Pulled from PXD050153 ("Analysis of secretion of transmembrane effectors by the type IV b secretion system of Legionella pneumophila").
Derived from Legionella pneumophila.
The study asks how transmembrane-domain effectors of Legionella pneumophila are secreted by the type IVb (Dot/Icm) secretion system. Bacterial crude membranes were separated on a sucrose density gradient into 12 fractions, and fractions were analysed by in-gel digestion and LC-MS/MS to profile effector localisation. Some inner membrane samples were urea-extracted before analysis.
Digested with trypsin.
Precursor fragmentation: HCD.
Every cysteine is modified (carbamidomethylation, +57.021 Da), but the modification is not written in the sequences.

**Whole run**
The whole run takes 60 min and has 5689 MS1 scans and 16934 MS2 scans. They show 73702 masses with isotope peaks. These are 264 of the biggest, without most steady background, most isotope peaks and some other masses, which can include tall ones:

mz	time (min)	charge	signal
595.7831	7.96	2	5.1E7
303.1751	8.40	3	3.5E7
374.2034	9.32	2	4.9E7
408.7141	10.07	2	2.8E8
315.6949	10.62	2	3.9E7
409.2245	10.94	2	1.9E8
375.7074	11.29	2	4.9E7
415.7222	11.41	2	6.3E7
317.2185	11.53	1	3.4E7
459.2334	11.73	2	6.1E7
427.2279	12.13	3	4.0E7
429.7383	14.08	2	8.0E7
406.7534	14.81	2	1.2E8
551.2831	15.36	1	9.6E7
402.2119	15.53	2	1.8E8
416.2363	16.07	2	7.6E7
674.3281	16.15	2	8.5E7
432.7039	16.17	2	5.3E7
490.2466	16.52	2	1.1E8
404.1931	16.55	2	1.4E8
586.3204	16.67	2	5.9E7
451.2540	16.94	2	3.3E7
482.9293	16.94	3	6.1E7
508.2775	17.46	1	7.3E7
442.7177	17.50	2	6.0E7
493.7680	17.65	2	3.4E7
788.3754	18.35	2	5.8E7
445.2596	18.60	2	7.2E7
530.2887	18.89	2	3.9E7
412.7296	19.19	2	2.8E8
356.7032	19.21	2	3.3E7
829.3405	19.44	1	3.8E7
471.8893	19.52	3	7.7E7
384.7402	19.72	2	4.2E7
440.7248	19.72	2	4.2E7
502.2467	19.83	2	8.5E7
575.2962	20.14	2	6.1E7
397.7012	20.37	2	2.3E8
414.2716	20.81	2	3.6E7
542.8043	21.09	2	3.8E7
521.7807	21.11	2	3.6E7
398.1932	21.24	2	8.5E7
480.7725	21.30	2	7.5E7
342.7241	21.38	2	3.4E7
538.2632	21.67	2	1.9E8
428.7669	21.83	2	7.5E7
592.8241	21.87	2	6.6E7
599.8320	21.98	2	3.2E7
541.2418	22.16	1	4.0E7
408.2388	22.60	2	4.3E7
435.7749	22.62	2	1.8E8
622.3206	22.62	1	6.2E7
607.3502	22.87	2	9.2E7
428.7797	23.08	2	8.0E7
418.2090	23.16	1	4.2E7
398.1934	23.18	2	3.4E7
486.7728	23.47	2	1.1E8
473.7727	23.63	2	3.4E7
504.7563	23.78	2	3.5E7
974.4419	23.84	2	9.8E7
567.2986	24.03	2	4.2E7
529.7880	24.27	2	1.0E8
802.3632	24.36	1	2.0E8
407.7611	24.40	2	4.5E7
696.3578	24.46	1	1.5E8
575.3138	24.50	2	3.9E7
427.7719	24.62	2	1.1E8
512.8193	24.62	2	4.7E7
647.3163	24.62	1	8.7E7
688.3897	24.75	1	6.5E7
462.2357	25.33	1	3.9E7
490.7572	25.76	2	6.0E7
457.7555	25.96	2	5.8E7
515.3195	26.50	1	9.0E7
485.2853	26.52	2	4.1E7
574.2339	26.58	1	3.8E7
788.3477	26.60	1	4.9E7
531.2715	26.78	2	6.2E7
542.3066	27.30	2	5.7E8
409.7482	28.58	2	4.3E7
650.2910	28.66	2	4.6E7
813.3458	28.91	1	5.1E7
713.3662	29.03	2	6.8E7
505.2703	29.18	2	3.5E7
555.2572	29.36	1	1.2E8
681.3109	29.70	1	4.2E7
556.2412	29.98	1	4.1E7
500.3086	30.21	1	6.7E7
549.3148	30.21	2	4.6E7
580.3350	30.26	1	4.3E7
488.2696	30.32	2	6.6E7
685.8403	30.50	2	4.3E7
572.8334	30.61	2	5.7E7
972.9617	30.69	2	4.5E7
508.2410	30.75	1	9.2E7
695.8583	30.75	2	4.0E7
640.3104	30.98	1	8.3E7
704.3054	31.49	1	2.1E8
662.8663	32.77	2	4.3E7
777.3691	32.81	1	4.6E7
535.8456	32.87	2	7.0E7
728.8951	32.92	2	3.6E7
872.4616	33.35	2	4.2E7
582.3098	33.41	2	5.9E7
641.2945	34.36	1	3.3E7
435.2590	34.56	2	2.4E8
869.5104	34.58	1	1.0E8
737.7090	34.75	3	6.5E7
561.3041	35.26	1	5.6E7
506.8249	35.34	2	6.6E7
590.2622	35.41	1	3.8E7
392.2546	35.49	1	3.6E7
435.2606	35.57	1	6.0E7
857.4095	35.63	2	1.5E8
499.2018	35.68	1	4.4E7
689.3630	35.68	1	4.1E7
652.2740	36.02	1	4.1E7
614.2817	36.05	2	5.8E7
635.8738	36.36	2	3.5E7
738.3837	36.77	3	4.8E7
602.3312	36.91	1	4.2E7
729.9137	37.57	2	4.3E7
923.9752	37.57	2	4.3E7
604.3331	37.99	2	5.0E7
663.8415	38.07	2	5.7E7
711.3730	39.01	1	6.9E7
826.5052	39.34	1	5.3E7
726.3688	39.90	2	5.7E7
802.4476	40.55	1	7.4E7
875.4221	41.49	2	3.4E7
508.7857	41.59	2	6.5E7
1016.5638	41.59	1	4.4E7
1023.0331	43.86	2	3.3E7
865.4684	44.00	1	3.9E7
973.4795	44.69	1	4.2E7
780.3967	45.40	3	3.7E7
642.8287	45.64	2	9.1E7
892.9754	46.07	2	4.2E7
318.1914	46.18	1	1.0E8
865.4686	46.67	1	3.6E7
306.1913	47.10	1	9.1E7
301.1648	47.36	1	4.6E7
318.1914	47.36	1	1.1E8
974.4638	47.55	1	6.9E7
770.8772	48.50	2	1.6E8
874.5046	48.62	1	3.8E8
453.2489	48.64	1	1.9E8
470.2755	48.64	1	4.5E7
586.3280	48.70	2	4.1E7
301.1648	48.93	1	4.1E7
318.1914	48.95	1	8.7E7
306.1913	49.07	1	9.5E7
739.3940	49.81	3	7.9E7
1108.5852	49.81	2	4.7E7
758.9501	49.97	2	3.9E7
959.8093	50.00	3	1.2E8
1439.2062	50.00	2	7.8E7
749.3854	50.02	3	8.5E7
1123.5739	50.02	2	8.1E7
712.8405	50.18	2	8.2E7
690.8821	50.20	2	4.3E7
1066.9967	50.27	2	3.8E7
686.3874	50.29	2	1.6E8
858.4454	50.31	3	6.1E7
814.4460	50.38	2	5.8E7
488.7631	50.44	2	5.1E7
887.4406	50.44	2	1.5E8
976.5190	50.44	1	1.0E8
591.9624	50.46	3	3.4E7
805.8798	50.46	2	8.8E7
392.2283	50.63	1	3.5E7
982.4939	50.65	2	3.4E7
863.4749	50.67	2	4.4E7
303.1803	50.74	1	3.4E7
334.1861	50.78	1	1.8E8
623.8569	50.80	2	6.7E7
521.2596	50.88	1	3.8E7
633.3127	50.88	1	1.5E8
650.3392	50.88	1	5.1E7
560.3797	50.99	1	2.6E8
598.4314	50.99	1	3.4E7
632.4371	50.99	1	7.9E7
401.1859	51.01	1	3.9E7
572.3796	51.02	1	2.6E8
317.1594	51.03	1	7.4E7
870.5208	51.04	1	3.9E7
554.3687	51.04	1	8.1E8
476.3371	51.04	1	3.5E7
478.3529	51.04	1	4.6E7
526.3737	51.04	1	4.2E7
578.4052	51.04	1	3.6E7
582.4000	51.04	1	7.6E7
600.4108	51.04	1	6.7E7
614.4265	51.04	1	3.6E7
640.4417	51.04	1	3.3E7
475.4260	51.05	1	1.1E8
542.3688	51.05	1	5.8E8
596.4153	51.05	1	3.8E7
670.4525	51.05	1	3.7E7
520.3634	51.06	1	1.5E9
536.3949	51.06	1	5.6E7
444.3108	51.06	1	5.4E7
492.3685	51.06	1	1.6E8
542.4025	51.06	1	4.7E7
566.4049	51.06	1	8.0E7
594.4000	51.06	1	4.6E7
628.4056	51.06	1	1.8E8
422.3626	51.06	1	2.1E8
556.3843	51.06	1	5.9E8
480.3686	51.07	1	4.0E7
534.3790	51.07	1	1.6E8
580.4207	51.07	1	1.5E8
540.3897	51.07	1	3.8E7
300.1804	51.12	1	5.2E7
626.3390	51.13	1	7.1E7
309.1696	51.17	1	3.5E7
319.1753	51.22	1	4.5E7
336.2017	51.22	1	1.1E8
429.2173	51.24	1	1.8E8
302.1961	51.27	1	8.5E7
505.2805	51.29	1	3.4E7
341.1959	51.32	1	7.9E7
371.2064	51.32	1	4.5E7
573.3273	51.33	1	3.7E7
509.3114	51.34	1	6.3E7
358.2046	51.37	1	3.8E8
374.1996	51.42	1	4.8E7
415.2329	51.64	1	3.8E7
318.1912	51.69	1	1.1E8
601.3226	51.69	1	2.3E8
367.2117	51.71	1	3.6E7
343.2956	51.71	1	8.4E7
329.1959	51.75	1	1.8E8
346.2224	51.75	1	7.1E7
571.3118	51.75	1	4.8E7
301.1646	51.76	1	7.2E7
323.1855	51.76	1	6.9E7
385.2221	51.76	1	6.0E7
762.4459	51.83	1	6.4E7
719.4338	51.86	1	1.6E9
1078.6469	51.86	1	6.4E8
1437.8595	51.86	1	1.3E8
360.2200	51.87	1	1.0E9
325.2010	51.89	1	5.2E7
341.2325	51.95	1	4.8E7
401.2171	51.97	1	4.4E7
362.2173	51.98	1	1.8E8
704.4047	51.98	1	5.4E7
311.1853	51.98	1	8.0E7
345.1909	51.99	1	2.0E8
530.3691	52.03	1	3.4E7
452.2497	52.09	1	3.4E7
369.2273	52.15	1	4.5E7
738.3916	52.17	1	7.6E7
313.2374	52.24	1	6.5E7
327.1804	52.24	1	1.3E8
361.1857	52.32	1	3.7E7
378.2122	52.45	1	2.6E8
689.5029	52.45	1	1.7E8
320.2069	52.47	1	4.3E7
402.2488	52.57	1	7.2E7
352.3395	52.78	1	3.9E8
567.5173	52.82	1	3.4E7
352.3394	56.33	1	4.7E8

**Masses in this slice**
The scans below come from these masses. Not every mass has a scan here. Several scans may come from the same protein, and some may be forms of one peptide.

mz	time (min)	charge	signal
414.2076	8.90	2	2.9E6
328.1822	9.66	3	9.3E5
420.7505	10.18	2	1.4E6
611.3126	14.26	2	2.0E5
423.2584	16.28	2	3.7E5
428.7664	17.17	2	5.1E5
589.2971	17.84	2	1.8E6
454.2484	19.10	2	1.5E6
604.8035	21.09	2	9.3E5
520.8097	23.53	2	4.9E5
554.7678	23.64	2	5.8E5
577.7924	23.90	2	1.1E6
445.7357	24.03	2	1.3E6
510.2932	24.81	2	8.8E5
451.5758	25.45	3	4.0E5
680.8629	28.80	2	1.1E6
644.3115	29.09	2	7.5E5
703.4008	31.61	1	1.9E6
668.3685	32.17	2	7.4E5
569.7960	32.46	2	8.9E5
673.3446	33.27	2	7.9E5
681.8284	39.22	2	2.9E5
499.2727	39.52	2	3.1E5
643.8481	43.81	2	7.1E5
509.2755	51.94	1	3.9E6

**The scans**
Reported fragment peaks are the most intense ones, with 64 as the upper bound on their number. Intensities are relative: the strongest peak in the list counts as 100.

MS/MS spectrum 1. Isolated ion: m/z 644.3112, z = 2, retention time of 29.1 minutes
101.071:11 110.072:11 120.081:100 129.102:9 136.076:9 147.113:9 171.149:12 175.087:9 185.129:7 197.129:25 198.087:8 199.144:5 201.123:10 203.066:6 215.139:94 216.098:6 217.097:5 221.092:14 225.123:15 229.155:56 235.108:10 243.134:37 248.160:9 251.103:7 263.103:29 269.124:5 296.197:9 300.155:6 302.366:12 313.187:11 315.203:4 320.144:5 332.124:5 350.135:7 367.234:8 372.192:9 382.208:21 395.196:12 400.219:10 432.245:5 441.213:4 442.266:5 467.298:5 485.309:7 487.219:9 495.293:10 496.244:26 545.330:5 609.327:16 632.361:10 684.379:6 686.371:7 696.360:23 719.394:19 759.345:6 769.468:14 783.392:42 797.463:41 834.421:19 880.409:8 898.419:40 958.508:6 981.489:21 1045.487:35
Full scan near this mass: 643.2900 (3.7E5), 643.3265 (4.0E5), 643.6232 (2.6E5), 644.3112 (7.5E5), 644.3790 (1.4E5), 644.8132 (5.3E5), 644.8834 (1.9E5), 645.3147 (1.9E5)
Labelled peaks: 120.081 Imm-F | 129.102 y1-H2O | 147.113 y1 | 201.123 int SL | 203.066 int DS | 215.139 a2 | 225.123 b2-H2O | 235.108 int FD-CO | 243.134 b2 | 248.160 y2 | 263.103 int FD | 332.124 int FDS-H2O | 350.135 int FDS | 372.192 b3-H2O | 395.196 y3 | 432.245 y4-CH4SO | 487.219 b4-H2O | 496.244 y4 | 545.330 y5-CH4SO | 609.327 y5 | 632.361 y6-CH4SO | 696.360 y6 | 719.394 y7-CH4SO | 783.392 y7 | 834.421 y8-CH4SO | 880.409 y8-H2O | 898.419 y8 | 981.489 y9-CH4SO | 1045.487 y9
Candidate peptides:
  ELFDSSLTM(ox)TK - 99%
From: Monovalent cation-H antiporter-2, CPA2 family (kefC_2, A0A378K8S9)

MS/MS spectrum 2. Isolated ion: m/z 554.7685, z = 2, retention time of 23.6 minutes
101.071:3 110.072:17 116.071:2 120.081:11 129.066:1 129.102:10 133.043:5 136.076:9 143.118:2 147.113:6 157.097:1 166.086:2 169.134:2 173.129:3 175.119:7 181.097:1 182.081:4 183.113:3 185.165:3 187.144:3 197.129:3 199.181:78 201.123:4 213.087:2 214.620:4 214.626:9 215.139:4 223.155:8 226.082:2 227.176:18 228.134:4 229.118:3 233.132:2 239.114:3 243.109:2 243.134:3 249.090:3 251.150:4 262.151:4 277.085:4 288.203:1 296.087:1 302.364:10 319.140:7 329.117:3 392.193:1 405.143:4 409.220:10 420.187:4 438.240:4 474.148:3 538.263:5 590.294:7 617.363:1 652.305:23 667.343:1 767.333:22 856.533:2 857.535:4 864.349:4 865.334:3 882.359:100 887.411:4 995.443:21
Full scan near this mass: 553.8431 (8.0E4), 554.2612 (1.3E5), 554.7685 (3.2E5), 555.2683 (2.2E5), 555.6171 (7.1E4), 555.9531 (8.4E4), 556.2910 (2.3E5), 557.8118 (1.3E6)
Labelled peaks: 120.081 Imm-F | 175.119 y1 | 199.181 a2 | 201.123 int LD-CO | 227.176 b2 | 229.118 int LD | 262.151 y2 | 392.193 y3-NH3 | 409.220 y3 | 474.148 int DDNE | 538.263 y4 | 652.305 y5 | 767.333 y6 | 864.349 y7-H2O | 865.334 y7-NH3 | 882.359 y7 | 995.443 y8
Candidate peptides:
  LLDDNEFSR - 99%
From: 2-polyprenyl-6-methoxyphenol hydroxylase (ubiH_2, A0A378JZZ9)

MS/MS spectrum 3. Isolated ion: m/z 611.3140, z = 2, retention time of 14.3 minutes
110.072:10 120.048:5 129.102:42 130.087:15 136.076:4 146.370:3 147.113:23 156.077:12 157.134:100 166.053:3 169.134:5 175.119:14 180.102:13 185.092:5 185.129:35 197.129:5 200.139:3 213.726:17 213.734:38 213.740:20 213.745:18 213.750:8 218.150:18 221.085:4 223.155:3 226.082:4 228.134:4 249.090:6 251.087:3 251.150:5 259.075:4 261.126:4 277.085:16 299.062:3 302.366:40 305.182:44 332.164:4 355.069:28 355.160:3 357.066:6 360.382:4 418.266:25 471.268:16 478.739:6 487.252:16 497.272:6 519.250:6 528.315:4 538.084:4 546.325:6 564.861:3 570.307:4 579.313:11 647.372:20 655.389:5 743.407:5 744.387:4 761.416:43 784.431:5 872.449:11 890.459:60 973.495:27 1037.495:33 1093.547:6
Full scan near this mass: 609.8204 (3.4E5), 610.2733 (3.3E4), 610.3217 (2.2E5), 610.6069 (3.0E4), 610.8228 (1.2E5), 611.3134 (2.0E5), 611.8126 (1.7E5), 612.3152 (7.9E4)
Labelled peaks: 129.102 y1-H2O | 130.087 y1-NH3 | 147.113 y1 | 157.134 a2 | 185.129 b2 | 200.139 y2-H2O | 218.150 y2 | 249.090 int M(ox)E-CO | 259.075 int M(ox)E-H2O | 261.126 int LM(ox) | 277.085 int M(ox)E | 305.182 y3 | 332.164 b3 | 418.266 y4 | 487.252 y9-CH4SO++ | 519.250 y9++ | 528.315 y5-H2O | 546.325 y5 | 579.313 p-CH4SO++ | 647.372 y6 | 743.407 y7-H2O | 744.387 y7-NH3 | 761.416 y7 | 872.449 y8-H2O | 890.459 y8 | 973.495 y9-CH4SO | 1037.495 y9
Candidate peptides:
  ALM(ox)ENTQLSAK - 99%
From: ATP-dependent protease subunit HslV (hslV, Q5ZXU1)

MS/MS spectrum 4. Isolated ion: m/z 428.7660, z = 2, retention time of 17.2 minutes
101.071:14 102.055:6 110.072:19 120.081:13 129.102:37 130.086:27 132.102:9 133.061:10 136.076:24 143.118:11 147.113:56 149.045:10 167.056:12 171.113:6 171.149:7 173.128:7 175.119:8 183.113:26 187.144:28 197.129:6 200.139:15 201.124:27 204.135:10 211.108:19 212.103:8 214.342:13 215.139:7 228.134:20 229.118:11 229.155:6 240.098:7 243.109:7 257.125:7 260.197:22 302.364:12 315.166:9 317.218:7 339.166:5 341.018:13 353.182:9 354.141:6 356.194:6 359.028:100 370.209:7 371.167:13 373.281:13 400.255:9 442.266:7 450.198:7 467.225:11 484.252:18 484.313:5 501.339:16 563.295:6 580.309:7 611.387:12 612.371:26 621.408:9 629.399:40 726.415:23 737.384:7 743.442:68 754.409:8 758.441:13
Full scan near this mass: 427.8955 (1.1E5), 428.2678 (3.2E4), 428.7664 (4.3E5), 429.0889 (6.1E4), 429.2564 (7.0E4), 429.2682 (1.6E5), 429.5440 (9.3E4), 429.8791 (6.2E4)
Labelled peaks: 101.071 Imm-Q | 129.102 y1-H2O | 130.086 y1-NH3 | 147.113 y1 | 200.139 a2 | 211.108 b2-NH3 | 228.134 b2 | 260.197 y2 | 339.166 b3-NH3 | 356.194 b3 | 370.209 int QAAV | 484.313 y5-NH3 | 501.339 y5 | 580.309 b6-NH3 | 612.371 y6-NH3 | 629.399 y6 | 726.415 y7-NH3 | 743.442 y7
Candidate peptides:
  LNQAAVIK - 90%
From: Transcriptional regulator (I8Y58_002505, A0AAN5KST7)

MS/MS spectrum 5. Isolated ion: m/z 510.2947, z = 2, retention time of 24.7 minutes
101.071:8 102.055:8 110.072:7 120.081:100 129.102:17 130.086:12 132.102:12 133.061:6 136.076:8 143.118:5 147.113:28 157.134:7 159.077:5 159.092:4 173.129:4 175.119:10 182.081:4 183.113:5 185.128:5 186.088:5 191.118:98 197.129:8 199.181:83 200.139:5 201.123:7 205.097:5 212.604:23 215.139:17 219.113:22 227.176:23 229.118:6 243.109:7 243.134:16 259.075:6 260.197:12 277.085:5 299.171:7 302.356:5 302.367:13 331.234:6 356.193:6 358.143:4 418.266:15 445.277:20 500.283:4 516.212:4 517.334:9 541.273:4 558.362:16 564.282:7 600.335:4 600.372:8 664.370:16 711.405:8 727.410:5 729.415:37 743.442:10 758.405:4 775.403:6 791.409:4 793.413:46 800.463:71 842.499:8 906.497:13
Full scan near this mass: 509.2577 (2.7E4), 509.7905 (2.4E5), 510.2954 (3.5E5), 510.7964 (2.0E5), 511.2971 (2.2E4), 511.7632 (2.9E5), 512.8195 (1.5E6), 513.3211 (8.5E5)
Labelled peaks: 101.071 Imm-Q | 120.081 Imm-F | 129.102 y1-H2O | 130.086 y1-NH3 | 147.113 y1 | 186.088 int GQ | 191.118 a2 | 205.097 int FG | 219.113 b2 | 243.109 int GGQ | 260.197 y2 | 299.171 int GQL | 356.193 int GGQL | 445.277 y4 | 558.362 y5 | 743.442 y7 | 800.463 y8
Candidate peptides:
  AFGGQLGQIK as its M+1 isotope - 90%
From: 2-polyprenyl-6-methoxyphenol hydroxylase (ubiH_2, A0A378JZZ9)

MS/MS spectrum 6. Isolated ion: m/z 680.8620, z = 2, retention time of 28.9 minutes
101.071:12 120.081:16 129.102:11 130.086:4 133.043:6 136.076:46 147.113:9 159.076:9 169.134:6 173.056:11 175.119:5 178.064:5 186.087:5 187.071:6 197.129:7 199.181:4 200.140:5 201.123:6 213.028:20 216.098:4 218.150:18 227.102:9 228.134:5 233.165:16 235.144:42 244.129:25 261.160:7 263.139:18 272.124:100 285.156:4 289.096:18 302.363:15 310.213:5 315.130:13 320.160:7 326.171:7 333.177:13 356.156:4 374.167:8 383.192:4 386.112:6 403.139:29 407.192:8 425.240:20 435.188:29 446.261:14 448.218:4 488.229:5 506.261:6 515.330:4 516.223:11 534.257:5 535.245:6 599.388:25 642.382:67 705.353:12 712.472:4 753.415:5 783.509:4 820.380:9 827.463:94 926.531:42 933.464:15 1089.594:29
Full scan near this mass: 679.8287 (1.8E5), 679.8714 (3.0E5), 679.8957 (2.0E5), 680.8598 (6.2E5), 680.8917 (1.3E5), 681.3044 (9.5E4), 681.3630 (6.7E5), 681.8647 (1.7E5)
Labelled peaks: 101.071 Imm-Q | 129.102 y1-H2O | 130.086 y1-NH3 | 136.076 Imm-Y | 147.113 y1 | 169.134 int PV-CO | 173.056 b2 | 186.087 int GQ | 197.129 int PV | 200.140 y2-H2O | 201.123 y2-NH3 | 218.150 y2 | 235.144 int VY-CO | 244.129 a3 | 263.139 int VY | 272.124 b3 | 285.156 int VGQ | 310.213 int PVL | 320.160 int GVY | 333.177 y3 | 407.192 a4 | 425.240 int PVLD | 435.188 b4 | 446.261 y4 | 506.261 a5 | 534.257 b5 | 642.382 y6 | 753.415 y7-NH3 | 827.463 y8 | 926.531 y9 | 1089.594 y10
Candidate peptides:
  DGVYVGQPVLDAK - 99%
From: Cell shape-determining protein MreC (mreC, A0A0C9NKP6)
Looks chimeric with: DAQILDGISGESR, charge 2, m/z 680.84; its peaks: 175.119 y1 | 187.071 b2 | 315.130 b3 | 448.218 y4 | 535.245 y5 | 705.353 y7 | 820.380 y8 | 933.464 y9

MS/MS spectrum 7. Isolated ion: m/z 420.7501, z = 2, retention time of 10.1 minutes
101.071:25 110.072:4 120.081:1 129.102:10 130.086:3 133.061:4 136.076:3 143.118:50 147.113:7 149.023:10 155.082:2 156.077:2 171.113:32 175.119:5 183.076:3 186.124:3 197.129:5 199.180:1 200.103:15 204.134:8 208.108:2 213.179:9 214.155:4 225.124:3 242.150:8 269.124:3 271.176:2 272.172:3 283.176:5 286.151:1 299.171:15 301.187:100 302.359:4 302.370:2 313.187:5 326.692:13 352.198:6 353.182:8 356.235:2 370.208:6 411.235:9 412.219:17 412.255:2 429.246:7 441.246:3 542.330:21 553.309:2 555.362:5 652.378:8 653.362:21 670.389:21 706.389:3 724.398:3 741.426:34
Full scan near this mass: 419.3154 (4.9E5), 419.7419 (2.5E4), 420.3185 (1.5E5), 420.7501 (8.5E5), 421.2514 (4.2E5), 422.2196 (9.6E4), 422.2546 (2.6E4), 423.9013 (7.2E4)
Labelled peaks: 101.071 Imm-Q | 129.102 y1-H2O | 130.086 y1-NH3 | 143.118 a2 | 147.113 y1 | 155.082 int PG | 171.113 b2 | 186.124 y2-H2O | 200.103 int AQ | 204.134 y2 | 214.155 int QI-CO | 242.150 int QI | 271.176 a3 | 283.176 y3-H2O | 299.171 b3 | 301.187 y3 | 313.187 int AQI | 370.208 int QIQ | 411.235 y4-H2O | 412.219 y4-NH3 | 412.255 b4 | 429.246 y4 | 441.246 int AQIQ | 542.330 y5 | 653.362 y6-NH3 | 670.389 y6 | 724.398 y7-NH3 | 741.426 y7
Candidate peptides:
  VAQIQPGK - 99%
From: Large ribosomal subunit protein uL16 (rplP, Q5ZYN6)

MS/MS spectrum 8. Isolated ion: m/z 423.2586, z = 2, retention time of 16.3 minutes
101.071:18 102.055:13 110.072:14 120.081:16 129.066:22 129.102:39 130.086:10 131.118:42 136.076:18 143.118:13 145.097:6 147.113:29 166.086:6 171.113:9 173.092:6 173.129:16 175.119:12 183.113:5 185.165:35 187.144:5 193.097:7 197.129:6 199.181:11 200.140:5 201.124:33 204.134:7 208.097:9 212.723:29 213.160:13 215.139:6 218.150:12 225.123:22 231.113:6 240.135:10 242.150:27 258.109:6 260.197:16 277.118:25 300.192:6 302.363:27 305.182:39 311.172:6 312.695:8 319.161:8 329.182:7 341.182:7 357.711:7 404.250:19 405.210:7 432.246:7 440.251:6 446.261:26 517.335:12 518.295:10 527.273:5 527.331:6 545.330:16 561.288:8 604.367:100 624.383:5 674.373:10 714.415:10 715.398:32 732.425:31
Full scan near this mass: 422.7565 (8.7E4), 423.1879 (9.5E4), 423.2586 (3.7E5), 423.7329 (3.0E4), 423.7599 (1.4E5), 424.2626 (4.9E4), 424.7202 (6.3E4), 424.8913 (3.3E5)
Labelled peaks: 101.071 Imm-Q | 129.102 y1-H2O | 130.086 y1-NH3 | 147.113 y1 | 200.140 y2-H2O | 201.124 y2-NH3 | 218.150 y2 | 225.123 b2-NH3 | 242.150 b2 | 300.192 int SLV | 305.182 y3 | 311.172 b3-H2O | 329.182 b3 | 357.711 y7-H2O++ | 404.250 y4 | 517.335 y5 | 604.367 y6 | 714.415 y7-H2O | 715.398 y7-NH3 | 732.425 y7
Candidate peptides:
  IQSLVSAK - 99%
From: Cell shape-determining protein MreC (mreC, A0A0C9NKP6)

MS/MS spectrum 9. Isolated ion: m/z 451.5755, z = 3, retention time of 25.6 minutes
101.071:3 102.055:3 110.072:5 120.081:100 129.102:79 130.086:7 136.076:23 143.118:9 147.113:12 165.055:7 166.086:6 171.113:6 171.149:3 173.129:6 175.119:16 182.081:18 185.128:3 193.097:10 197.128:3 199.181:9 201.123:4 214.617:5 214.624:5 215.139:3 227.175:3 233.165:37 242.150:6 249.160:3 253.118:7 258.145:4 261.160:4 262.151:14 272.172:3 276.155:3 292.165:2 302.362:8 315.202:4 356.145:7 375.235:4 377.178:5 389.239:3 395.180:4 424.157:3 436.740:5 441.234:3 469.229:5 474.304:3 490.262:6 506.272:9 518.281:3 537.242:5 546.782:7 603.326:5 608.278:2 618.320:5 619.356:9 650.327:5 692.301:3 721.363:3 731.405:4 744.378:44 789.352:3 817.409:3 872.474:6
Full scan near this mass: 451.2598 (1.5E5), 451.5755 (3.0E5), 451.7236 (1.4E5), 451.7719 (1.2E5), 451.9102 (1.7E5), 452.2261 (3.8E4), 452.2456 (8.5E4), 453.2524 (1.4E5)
Labelled peaks: 102.055 Imm-E | 120.081 Imm-F | 129.102 y1-H2O | 130.086 y1-NH3 | 136.076 Imm-Y | 143.118 int LG-CO | 147.113 y1 | 171.113 int LG | 233.165 a2 | 258.145 y2-H2O | 261.160 b2 | 276.155 y2 | 292.165 int YK | 356.145 int PEE | 389.239 y3 | 436.740 y7++ | 469.229 int PEEI | 518.281 y4 | 546.782 y9++ | 603.326 y10++ | 744.378 y6 | 872.474 y7
Candidate peptides:
  FLGYKPEEIEK - 99%
From: Monovalent cation-H antiporter-2, CPA2 family (kefC_2, A0A378K8S9)

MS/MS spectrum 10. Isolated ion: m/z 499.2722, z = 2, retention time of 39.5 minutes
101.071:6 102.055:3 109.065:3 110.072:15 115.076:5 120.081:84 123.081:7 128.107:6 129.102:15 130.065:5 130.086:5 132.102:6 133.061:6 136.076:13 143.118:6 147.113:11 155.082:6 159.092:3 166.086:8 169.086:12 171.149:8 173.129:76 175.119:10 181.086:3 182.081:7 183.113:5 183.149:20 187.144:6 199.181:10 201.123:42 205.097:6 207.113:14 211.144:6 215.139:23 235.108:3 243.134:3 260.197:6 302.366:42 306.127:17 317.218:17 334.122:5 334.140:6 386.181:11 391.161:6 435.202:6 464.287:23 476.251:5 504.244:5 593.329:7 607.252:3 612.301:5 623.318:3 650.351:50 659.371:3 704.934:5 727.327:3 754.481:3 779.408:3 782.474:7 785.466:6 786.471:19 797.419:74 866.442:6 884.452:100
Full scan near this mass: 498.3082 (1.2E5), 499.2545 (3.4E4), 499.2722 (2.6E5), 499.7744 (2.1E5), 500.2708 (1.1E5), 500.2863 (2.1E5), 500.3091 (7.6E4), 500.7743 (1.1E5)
Labelled peaks: 102.055 Imm-E | 120.081 Imm-F | 129.102 y1-H2O | 130.086 y1-NH3 | 147.113 y1 | 173.129 a2 | 183.113 b2-H2O | 201.123 b2 | 205.097 int FG | 207.113 int SF-CO | 235.108 int SF | 260.197 y2 | 317.218 y3 | 334.140 int FGE | 391.161 int GEFG | 464.287 y4 | 593.329 y5 | 650.351 y6 | 779.408 y7-H2O | 797.419 y7 | 866.442 y8-H2O | 884.452 y8
Candidate peptides:
  ISFGEFGLK - 99%
From: Large ribosomal subunit protein uL16 (rplP, Q5ZYN6)

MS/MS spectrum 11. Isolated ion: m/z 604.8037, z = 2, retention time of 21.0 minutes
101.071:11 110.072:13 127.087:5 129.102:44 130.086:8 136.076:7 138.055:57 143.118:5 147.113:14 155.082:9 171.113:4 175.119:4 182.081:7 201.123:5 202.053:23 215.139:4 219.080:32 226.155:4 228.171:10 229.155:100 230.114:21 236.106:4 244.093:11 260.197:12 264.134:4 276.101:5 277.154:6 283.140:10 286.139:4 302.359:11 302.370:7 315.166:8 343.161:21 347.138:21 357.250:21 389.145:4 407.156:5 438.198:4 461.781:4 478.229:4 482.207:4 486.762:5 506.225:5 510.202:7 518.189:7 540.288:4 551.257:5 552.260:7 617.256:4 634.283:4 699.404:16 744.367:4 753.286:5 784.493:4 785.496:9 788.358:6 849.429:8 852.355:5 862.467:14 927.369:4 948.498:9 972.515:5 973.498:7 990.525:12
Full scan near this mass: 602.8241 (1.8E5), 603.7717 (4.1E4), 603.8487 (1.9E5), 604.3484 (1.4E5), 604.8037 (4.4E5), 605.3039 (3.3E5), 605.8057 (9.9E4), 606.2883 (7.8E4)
Labelled peaks: 101.071 Imm-Q | 136.076 Imm-Y | 155.082 b2-CH4SO | 219.080 b2 | 229.155 y2 | 244.093 int GGE | 283.140 b3-CH4SO | 286.139 int GEV | 343.161 int GGEV | 347.138 b3 | 357.250 y3 | 407.156 int YGGE | 482.207 a4 | 486.762 y9-H2O++ | 510.202 b4 | 699.404 y7 | 753.286 b7 | 788.358 b8-CH4SO | 852.355 b8 | 862.467 y8 | 972.515 y9-H2O | 973.498 y9-NH3 | 990.525 y9
Candidate peptides:
  AM(ox)QYGGEVKPL - 99%
From: Aspartyl/asparaginyl beta-hydroxylase domain-containing protein (C3928_12660, A0A2S6EXJ3)

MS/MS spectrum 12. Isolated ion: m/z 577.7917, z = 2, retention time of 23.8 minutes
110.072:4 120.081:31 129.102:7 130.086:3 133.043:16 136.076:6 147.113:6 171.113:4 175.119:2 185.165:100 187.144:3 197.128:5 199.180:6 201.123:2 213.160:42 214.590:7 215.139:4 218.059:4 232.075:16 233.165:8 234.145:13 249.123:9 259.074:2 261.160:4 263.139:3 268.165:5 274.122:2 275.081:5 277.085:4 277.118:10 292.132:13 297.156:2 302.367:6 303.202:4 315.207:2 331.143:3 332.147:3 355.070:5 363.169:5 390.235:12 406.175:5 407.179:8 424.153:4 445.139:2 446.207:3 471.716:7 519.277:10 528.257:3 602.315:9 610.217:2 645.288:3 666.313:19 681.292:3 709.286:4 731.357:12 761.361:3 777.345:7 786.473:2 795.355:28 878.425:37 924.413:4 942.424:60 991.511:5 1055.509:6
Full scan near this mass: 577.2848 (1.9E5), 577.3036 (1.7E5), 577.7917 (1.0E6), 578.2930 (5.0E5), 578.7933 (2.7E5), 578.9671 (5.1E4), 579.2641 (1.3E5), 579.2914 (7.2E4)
Labelled peaks: 120.081 Imm-F | 129.102 y1-H2O | 130.086 y1-NH3 | 147.113 y1 | 185.165 a2 | 213.160 b2 | 233.165 int LF-CO | 234.145 y2 | 249.123 int FE-CO | 259.074 int EM(ox)-H2O | 261.160 int LF | 277.085 int EM(ox) | 277.118 int FE | 315.207 y3-H2O | 390.235 y4 | 424.153 int FEM(ox) | 471.716 y8++ | 519.277 y5 | 528.257 y9++ | 602.315 y6-CH4SO | 666.313 y6 | 731.357 y7-CH4SO | 777.345 y7-H2O | 795.355 y7 | 878.425 y8-CH4SO | 924.413 y8-H2O | 942.424 y8 | 991.511 y9-CH4SO | 1055.509 y9
Candidate peptides:
  VLFEM(ox)EGVSK - 99%
From: Large ribosomal subunit protein uL16 (rplP, Q5ZYN6)

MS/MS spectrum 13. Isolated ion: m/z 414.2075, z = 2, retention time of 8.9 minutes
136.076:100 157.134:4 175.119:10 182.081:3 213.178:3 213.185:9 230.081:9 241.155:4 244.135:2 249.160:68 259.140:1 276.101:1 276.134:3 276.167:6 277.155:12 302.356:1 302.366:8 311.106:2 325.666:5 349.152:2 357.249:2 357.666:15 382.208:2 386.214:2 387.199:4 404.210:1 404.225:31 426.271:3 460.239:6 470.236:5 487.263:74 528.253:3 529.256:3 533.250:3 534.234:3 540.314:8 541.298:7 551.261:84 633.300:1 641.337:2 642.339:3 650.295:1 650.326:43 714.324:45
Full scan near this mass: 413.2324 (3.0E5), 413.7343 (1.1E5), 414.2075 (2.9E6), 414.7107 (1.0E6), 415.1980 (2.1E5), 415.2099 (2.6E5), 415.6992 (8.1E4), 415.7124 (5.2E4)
Labelled peaks: 136.076 Imm-Y | 175.119 y1 | 249.160 a2 | 276.101 int GMS | 276.134 y5++ | 276.167 y2 | 277.155 b2 | 349.152 y6-NH3++ | 357.666 y6++ | 533.250 y5-H2O | 534.234 b5-H2O | 551.261 y5 | 714.324 y6
Candidate peptides:
  LYGMSTR - 50%
From: Uncharacterized protein (O6C86_01570, A0AAP3HCR0), if the peptide is right

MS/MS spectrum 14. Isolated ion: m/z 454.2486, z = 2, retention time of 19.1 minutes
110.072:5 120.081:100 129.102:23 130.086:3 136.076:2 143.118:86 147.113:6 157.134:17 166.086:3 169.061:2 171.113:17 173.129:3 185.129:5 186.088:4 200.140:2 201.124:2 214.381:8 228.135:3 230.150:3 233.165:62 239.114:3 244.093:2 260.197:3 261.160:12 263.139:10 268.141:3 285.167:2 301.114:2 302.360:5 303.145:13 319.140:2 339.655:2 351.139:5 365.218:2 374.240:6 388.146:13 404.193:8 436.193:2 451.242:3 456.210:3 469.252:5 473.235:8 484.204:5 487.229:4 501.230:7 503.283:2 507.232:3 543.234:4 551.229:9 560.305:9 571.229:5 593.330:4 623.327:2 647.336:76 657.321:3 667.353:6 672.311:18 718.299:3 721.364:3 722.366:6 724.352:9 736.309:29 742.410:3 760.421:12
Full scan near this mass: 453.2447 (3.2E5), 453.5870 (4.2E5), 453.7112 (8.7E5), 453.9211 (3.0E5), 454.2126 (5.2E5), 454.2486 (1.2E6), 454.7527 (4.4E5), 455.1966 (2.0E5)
Labelled peaks: 120.081 Imm-F | 129.102 y1-H2O | 130.086 y1-NH3 | 147.113 y1 | 173.129 int LS-CO | 200.140 int NI-CO | 201.124 int LS | 228.135 int NI | 233.165 a2 | 244.093 int EN | 260.197 y2 | 261.160 b2 | 301.114 int GEN | 374.240 y3 | 388.146 int SGEN | 503.283 y4 | 560.305 y5 | 647.336 y6 | 742.410 y7-H2O | 760.421 y7
Candidate peptides:
  FLSGENIK - 98%
From: Monovalent cation-H antiporter-2, CPA2 family (kefC_2, A0A378K8S9)

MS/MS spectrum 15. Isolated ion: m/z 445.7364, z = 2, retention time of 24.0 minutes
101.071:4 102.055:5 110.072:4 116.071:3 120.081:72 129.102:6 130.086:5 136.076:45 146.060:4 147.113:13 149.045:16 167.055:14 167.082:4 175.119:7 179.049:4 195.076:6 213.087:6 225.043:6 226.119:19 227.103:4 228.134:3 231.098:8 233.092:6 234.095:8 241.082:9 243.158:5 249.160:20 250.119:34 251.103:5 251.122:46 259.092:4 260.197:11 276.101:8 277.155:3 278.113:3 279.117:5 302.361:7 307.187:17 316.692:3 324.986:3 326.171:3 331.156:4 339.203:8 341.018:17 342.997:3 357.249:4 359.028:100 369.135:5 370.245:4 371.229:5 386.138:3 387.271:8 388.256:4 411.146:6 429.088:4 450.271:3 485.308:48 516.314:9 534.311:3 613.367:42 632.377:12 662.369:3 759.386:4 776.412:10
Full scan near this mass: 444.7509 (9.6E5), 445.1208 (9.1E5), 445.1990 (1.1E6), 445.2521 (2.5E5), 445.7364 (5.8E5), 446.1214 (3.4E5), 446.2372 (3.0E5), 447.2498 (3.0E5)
Labelled peaks: 101.071 Imm-Q | 102.055 a1 | 120.081 Imm-F | 129.102 y1-H2O | 130.086 y1-NH3 | 147.113 y1 | 231.098 a2 | 241.082 b2-H2O | 243.158 y4++ | 259.092 b2 | 260.197 y2 | 316.692 y5++ | 339.203 int PQL | 370.245 y3-H2O | 371.229 y3-NH3 | 388.256 y3 | 485.308 y4 | 632.377 y5
Candidate peptides:
  EEFPQLK - 99%
From: Monovalent cation-H antiporter-2, CPA2 family (kefC_2, A0A378K8S9)

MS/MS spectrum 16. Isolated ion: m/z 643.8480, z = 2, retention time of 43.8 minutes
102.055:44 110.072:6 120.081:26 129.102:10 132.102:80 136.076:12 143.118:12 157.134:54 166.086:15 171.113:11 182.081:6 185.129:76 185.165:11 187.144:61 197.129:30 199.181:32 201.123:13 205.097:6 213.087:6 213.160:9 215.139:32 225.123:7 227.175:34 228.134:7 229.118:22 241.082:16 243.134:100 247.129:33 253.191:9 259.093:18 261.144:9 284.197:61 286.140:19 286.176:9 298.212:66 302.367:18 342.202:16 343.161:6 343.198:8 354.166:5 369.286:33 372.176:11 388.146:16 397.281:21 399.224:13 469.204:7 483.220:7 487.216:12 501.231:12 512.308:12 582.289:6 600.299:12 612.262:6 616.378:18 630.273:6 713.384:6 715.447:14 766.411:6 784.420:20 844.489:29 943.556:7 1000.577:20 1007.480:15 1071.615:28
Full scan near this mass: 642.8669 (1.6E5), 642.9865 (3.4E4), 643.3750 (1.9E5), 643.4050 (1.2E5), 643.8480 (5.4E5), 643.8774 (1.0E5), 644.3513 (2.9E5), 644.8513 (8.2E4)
Labelled peaks: 102.055 Imm-E | 132.102 y1 | 157.134 a2 | 185.129 b2 | 243.134 y2-H2O | 261.144 y2 | 298.212 b3 | 343.161 int NDI | 369.286 a4 | 372.176 y3-H2O | 388.146 int GTND | 397.281 b4 | 766.411 b8-H2O | 784.420 b8
Candidate peptides:
  AILVGTNDIEEL - 99%
From: Cell shape-determining protein MreC (mreC, A0A0C9NKP6)

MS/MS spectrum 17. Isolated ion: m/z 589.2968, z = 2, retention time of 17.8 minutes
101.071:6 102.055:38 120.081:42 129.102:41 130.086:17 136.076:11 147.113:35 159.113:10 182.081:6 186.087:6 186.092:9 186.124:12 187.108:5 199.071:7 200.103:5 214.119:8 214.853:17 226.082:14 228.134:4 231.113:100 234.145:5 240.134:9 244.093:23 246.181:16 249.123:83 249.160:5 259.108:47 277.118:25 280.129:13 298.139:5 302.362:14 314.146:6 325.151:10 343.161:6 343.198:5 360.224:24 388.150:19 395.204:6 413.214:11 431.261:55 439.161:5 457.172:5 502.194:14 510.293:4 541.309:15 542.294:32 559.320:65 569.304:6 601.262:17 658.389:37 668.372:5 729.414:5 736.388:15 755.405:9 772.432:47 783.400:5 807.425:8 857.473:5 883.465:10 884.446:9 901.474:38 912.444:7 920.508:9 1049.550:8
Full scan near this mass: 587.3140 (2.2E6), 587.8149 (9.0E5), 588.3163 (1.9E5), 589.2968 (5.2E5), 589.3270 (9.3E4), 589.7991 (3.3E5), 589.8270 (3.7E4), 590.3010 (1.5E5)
Labelled peaks: 101.071 Imm-Q | 102.055 a1 | 120.081 Imm-F | 129.102 y1-H2O | 130.086 y1-NH3 | 147.113 y1 | 186.087 int AN | 186.124 int NV-CO | 200.103 int QA | 214.119 int NV | 226.082 int EN-H2O | 228.134 int VQ | 244.093 int EN | 246.181 y2 | 249.123 a2 | 259.108 b2-H2O | 277.118 b2 | 314.146 int QAN | 325.151 int ENV-H2O | 343.161 int ENV | 343.198 y3-NH3 | 360.224 y3 | 388.150 b3-H2O | 413.214 int NVQA | 431.261 y4 | 502.194 b4-H2O | 542.294 y5-NH3 | 559.320 y5 | 601.262 b5-H2O | 658.389 y6 | 755.405 y7-NH3 | 772.432 y7 | 883.465 y8-H2O | 884.446 y8-NH3 | 901.474 y8
Candidate peptides:
  EFENVQANVK - 99%
From: Aspartyl/asparaginyl beta-hydroxylase domain-containing protein (C3928_12660, A0A2S6EXJ3)

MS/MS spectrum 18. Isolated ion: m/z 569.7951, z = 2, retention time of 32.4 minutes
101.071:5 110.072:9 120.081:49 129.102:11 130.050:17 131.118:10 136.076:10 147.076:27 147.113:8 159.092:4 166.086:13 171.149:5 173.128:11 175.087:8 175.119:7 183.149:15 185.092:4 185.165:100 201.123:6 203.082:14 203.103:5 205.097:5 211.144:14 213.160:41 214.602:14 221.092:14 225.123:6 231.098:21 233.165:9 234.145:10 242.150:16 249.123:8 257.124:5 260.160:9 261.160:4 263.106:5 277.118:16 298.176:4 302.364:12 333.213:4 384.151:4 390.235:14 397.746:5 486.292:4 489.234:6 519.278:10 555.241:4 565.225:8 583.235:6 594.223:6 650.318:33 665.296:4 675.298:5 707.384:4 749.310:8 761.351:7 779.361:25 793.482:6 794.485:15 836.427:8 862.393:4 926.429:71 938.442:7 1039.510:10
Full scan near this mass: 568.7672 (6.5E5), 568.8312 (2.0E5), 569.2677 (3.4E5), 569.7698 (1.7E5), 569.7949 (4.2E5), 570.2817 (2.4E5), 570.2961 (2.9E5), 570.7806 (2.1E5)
Relative to scan 12, this peptide measures about 15.99 Da lighter. Recurring here: that scan's b2, y1, y2, y4 and y5. Shifted by that mass: that scan's y6 to 650.318, y7 to 779.361, y8 to 926.429, y9 to 1039.510.
Labelled peaks: 120.081 Imm-F | 129.102 y1-H2O | 147.113 y1 | 185.165 a2 | 213.160 b2 | 233.165 int LF-CO | 234.145 y2 | 249.123 int FE-CO | 261.160 int LF | 277.118 int FE | 333.213 y3 | 390.235 y4 | 519.278 y5 | 650.318 y6 | 761.351 y7-H2O | 779.361 y7 | 926.429 y8 | 1039.510 y9
Candidate peptides:
  VLFEMEGVSK - 99%
From: Large ribosomal subunit protein uL16 (rplP, Q5ZYN6)

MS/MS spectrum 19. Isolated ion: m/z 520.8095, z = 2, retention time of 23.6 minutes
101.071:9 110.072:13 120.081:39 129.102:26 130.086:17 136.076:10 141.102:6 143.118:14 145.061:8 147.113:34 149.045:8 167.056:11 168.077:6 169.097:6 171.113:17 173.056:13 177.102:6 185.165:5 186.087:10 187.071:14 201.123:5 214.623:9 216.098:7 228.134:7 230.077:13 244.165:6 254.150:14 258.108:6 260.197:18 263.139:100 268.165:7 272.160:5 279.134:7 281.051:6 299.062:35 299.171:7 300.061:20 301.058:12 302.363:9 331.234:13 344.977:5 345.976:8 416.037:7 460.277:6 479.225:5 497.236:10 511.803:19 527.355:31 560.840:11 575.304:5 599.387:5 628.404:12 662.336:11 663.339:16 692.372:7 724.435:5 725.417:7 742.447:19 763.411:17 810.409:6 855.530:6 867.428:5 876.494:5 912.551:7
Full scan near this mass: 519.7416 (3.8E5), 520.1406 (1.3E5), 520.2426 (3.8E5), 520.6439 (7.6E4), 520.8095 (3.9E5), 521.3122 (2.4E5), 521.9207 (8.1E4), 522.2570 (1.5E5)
Labelled peaks: 101.071 a1 | 129.102 y1-H2O | 130.086 y1-NH3 | 147.113 y1 | 168.077 b2-H2O | 186.087 b2 | 260.197 y2 | 268.165 int PVA | 299.171 b3 | 331.234 y3 | 497.236 b5-NH3 | 511.803 p-H2O++ | 527.355 y5 | 628.404 y6 | 692.372 b7-H2O | 724.435 y7-H2O | 725.417 y7-NH3 | 742.447 y7 | 763.411 b8-H2O | 855.530 y8 | 876.494 b9-H2O | 912.551 y9
Candidate peptides:
  QGINTPVALK - 99%
From: Uncharacterized protein (JBJ86_15540, A0AAN5T2N2)

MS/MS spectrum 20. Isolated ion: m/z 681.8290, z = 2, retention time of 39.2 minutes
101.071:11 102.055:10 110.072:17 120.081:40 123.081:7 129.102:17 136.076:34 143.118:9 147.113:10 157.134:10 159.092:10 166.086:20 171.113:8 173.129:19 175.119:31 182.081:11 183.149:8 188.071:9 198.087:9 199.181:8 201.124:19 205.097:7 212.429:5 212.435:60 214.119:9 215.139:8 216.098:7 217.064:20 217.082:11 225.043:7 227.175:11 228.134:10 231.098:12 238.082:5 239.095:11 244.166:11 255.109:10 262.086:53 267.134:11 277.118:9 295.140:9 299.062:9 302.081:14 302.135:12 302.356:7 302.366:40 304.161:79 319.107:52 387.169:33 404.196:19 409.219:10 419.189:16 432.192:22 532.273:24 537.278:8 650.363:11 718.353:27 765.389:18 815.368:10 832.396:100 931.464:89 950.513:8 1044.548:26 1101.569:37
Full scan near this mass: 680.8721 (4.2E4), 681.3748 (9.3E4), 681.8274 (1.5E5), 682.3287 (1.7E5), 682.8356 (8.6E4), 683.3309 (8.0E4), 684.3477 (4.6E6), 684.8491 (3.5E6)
Labelled peaks: 102.055 Imm-E | 143.118 int GL-CO | 159.092 Imm-W | 171.113 int GL | 175.119 y1 | 198.087 b2-CH4SO | 214.119 int VN | 255.109 b3-CH4SO | 262.086 b2 | 302.081 b3-NH3 | 304.161 y2 | 319.107 b3 | 404.196 a4 | 419.189 y3 | 432.192 b4 | 532.273 y4 | 718.353 y5 | 815.368 y6-NH3 | 832.396 y6 | 931.464 y7 | 1044.548 y8 | 1101.569 y9
Candidate peptides:
  M(ox)NGLVNWLDER - 99%
From: Cytochrome b (qcrB, A0A378KB87)

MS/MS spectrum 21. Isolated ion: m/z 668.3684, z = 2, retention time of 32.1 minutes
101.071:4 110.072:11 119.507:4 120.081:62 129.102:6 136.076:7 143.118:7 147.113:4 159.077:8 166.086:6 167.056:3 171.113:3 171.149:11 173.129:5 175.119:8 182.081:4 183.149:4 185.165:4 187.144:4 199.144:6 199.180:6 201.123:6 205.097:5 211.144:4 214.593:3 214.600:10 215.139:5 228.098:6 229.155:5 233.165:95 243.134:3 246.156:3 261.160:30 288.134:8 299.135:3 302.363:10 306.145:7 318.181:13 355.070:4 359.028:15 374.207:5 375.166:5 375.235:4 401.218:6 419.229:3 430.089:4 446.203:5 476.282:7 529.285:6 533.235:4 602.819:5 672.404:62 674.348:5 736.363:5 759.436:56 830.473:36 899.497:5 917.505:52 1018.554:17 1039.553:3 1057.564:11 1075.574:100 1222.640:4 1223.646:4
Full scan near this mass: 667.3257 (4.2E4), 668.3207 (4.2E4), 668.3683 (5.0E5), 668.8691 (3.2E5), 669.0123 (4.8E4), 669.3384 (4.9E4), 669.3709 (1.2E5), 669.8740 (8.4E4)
Labelled peaks: 120.081 Imm-F | 159.077 int GT | 173.129 int VT-CO | 175.119 y1 | 201.123 int VT | 205.097 int FG | 233.165 a2 | 261.160 b2 | 288.134 int FGT-H2O | 306.145 int FGT | 318.181 b3 | 375.235 y3 | 401.218 b4-H2O | 419.229 b4 | 476.282 y4 | 529.285 y11-H2O++ | 602.819 y12-H2O++ | 672.404 y6 | 759.436 y7 | 830.473 y8 | 899.497 y9-H2O | 917.505 y9 | 1018.554 y10 | 1057.564 y11-H2O | 1075.574 y11 | 1222.640 y12 | 1223.646 y12 isotope
Candidate peptides:
  LFGTSASPVTSLR - 99%
From: 2-polyprenyl-6-methoxyphenol hydroxylase (ubiH_2, A0A378JZZ9)

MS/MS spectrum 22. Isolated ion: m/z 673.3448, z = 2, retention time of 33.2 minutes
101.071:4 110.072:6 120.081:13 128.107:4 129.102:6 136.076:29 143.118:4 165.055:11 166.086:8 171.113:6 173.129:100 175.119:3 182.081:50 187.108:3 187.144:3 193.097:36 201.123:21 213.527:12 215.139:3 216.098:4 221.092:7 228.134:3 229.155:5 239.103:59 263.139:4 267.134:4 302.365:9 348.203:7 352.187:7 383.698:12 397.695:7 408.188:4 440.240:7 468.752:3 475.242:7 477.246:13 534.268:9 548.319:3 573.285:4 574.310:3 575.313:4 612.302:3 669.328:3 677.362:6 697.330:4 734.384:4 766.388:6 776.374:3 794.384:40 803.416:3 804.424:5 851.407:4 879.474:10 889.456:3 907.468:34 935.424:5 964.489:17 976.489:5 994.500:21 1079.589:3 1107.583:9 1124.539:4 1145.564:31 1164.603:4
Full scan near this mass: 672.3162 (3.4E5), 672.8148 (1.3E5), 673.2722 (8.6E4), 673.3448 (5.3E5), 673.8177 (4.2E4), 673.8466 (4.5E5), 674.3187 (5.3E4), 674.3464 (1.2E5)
Labelled peaks: 110.072 Imm-H | 136.076 Imm-Y | 143.118 int IG-CO | 171.113 int IG | 173.129 a2 | 182.081 y1 | 201.123 b2 | 221.092 y2-H2O | 239.103 y2 | 348.203 int PLH | 352.187 y3 | 477.246 int PLHE | 534.268 int PLHEG | 548.319 b5 | 573.285 y10++ | 612.302 y5 | 669.328 y6 | 677.362 b6 | 734.384 b7 | 935.424 y8 | 976.489 b9-H2O | 994.500 b9 | 1079.589 a10 | 1107.583 b10 | 1145.564 y10 | 1164.603 b11
Candidate peptides:
  SIPLHEGPYIGY - 99%
From: Aspartyl/asparaginyl beta-hydroxylase domain-containing protein (C3928_12660, A0A2S6EXJ3)

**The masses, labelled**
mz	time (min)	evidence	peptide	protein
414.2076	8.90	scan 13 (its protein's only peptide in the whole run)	LYGMSTR (only a guess)	Uncharacterized protein (A0AAP3HCR0), if the peptide is right (rests on one peptide)
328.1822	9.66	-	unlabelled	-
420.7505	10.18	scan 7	VAQIQPGK	rplP
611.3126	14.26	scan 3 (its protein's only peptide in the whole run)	ALM(ox)ENTQLSAK	hslV (rests on one peptide)
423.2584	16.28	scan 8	IQSLVSAK	mreC
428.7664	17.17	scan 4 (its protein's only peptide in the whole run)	LNQAAVIK	Transcriptional regulator (A0AAN5KST7) (rests on one peptide)
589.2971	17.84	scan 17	EFENVQANVK	Aspartyl/asparaginyl beta-hydroxylase domain-containing protein (A0A2S6EXJ3)
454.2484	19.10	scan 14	FLSGENIK	Monovalent cation-H antiporter-2, CPA2 family (A0A378K8S9)
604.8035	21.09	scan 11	AM(ox)QYGGEVKPL	Aspartyl/asparaginyl beta-hydroxylase domain-containing protein (A0A2S6EXJ3)
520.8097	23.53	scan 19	QGINTPVALK	Uncharacterized protein (A0AAN5T2N2)
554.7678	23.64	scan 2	LLDDNEFSR	2-polyprenyl-6-methoxyphenol hydroxylase (A0A378JZZ9)
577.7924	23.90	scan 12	VLFEM(ox)EGVSK	rplP
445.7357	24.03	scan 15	EEFPQLK	Monovalent cation-H antiporter-2, CPA2 family (A0A378K8S9)
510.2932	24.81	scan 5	AFGGQLGQIK as its M+1 isotope	2-polyprenyl-6-methoxyphenol hydroxylase (A0A378JZZ9)
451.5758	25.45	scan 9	FLGYKPEEIEK	Monovalent cation-H antiporter-2, CPA2 family (A0A378K8S9)
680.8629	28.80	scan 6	DGVYVGQPVLDAK	mreC
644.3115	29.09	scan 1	ELFDSSLTM(ox)TK	Monovalent cation-H antiporter-2, CPA2 family (A0A378K8S9)
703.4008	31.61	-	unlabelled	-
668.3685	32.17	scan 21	LFGTSASPVTSLR	2-polyprenyl-6-methoxyphenol hydroxylase (A0A378JZZ9)
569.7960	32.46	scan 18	VLFEMEGVSK	rplP
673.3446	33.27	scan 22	SIPLHEGPYIGY	Aspartyl/asparaginyl beta-hydroxylase domain-containing protein (A0A2S6EXJ3)
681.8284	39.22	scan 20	M(ox)NGLVNWLDER	qcrB
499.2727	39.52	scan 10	ISFGEFGLK	rplP
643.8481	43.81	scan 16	AILVGTNDIEEL	mreC
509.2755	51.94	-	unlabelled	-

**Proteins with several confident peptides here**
- Scans 1, 9, 14 and 15: 4 peptides of Monovalent cation-H antiporter-2, CPA2 family (kefC_2, A0A378K8S9). These scans cover residues 430-437, 499-505, 530-540 and 545-555 of its 601 residues.
- Scans 2, 5 and 21: 3 peptides of 2-polyprenyl-6-methoxyphenol hydroxylase (ubiH_2, A0A378JZZ9). These scans cover residues 237-245, 250-259 and 351-363 of its 387 residues.
- Scans 6, 8 and 16: 3 peptides of Cell shape-determining protein MreC (mreC, A0A0C9NKP6). These scans cover residues 72-79, 152-164 and 201-212 of its 302 residues.
- Scans 7, 10, 12 and 18: 3 peptides of Large ribosomal subunit protein uL16 (rplP, Q5ZYN6). These scans cover residues 27-35 and 94-111 of its 137 residues.
- Scans 11, 17 and 22: 3 peptides of Aspartyl/asparaginyl beta-hydroxylase domain-containing protein (C3928_12660, A0A2S6EXJ3). These scans cover residues 50-59, 127-138 and 227-237 of its 239 residues.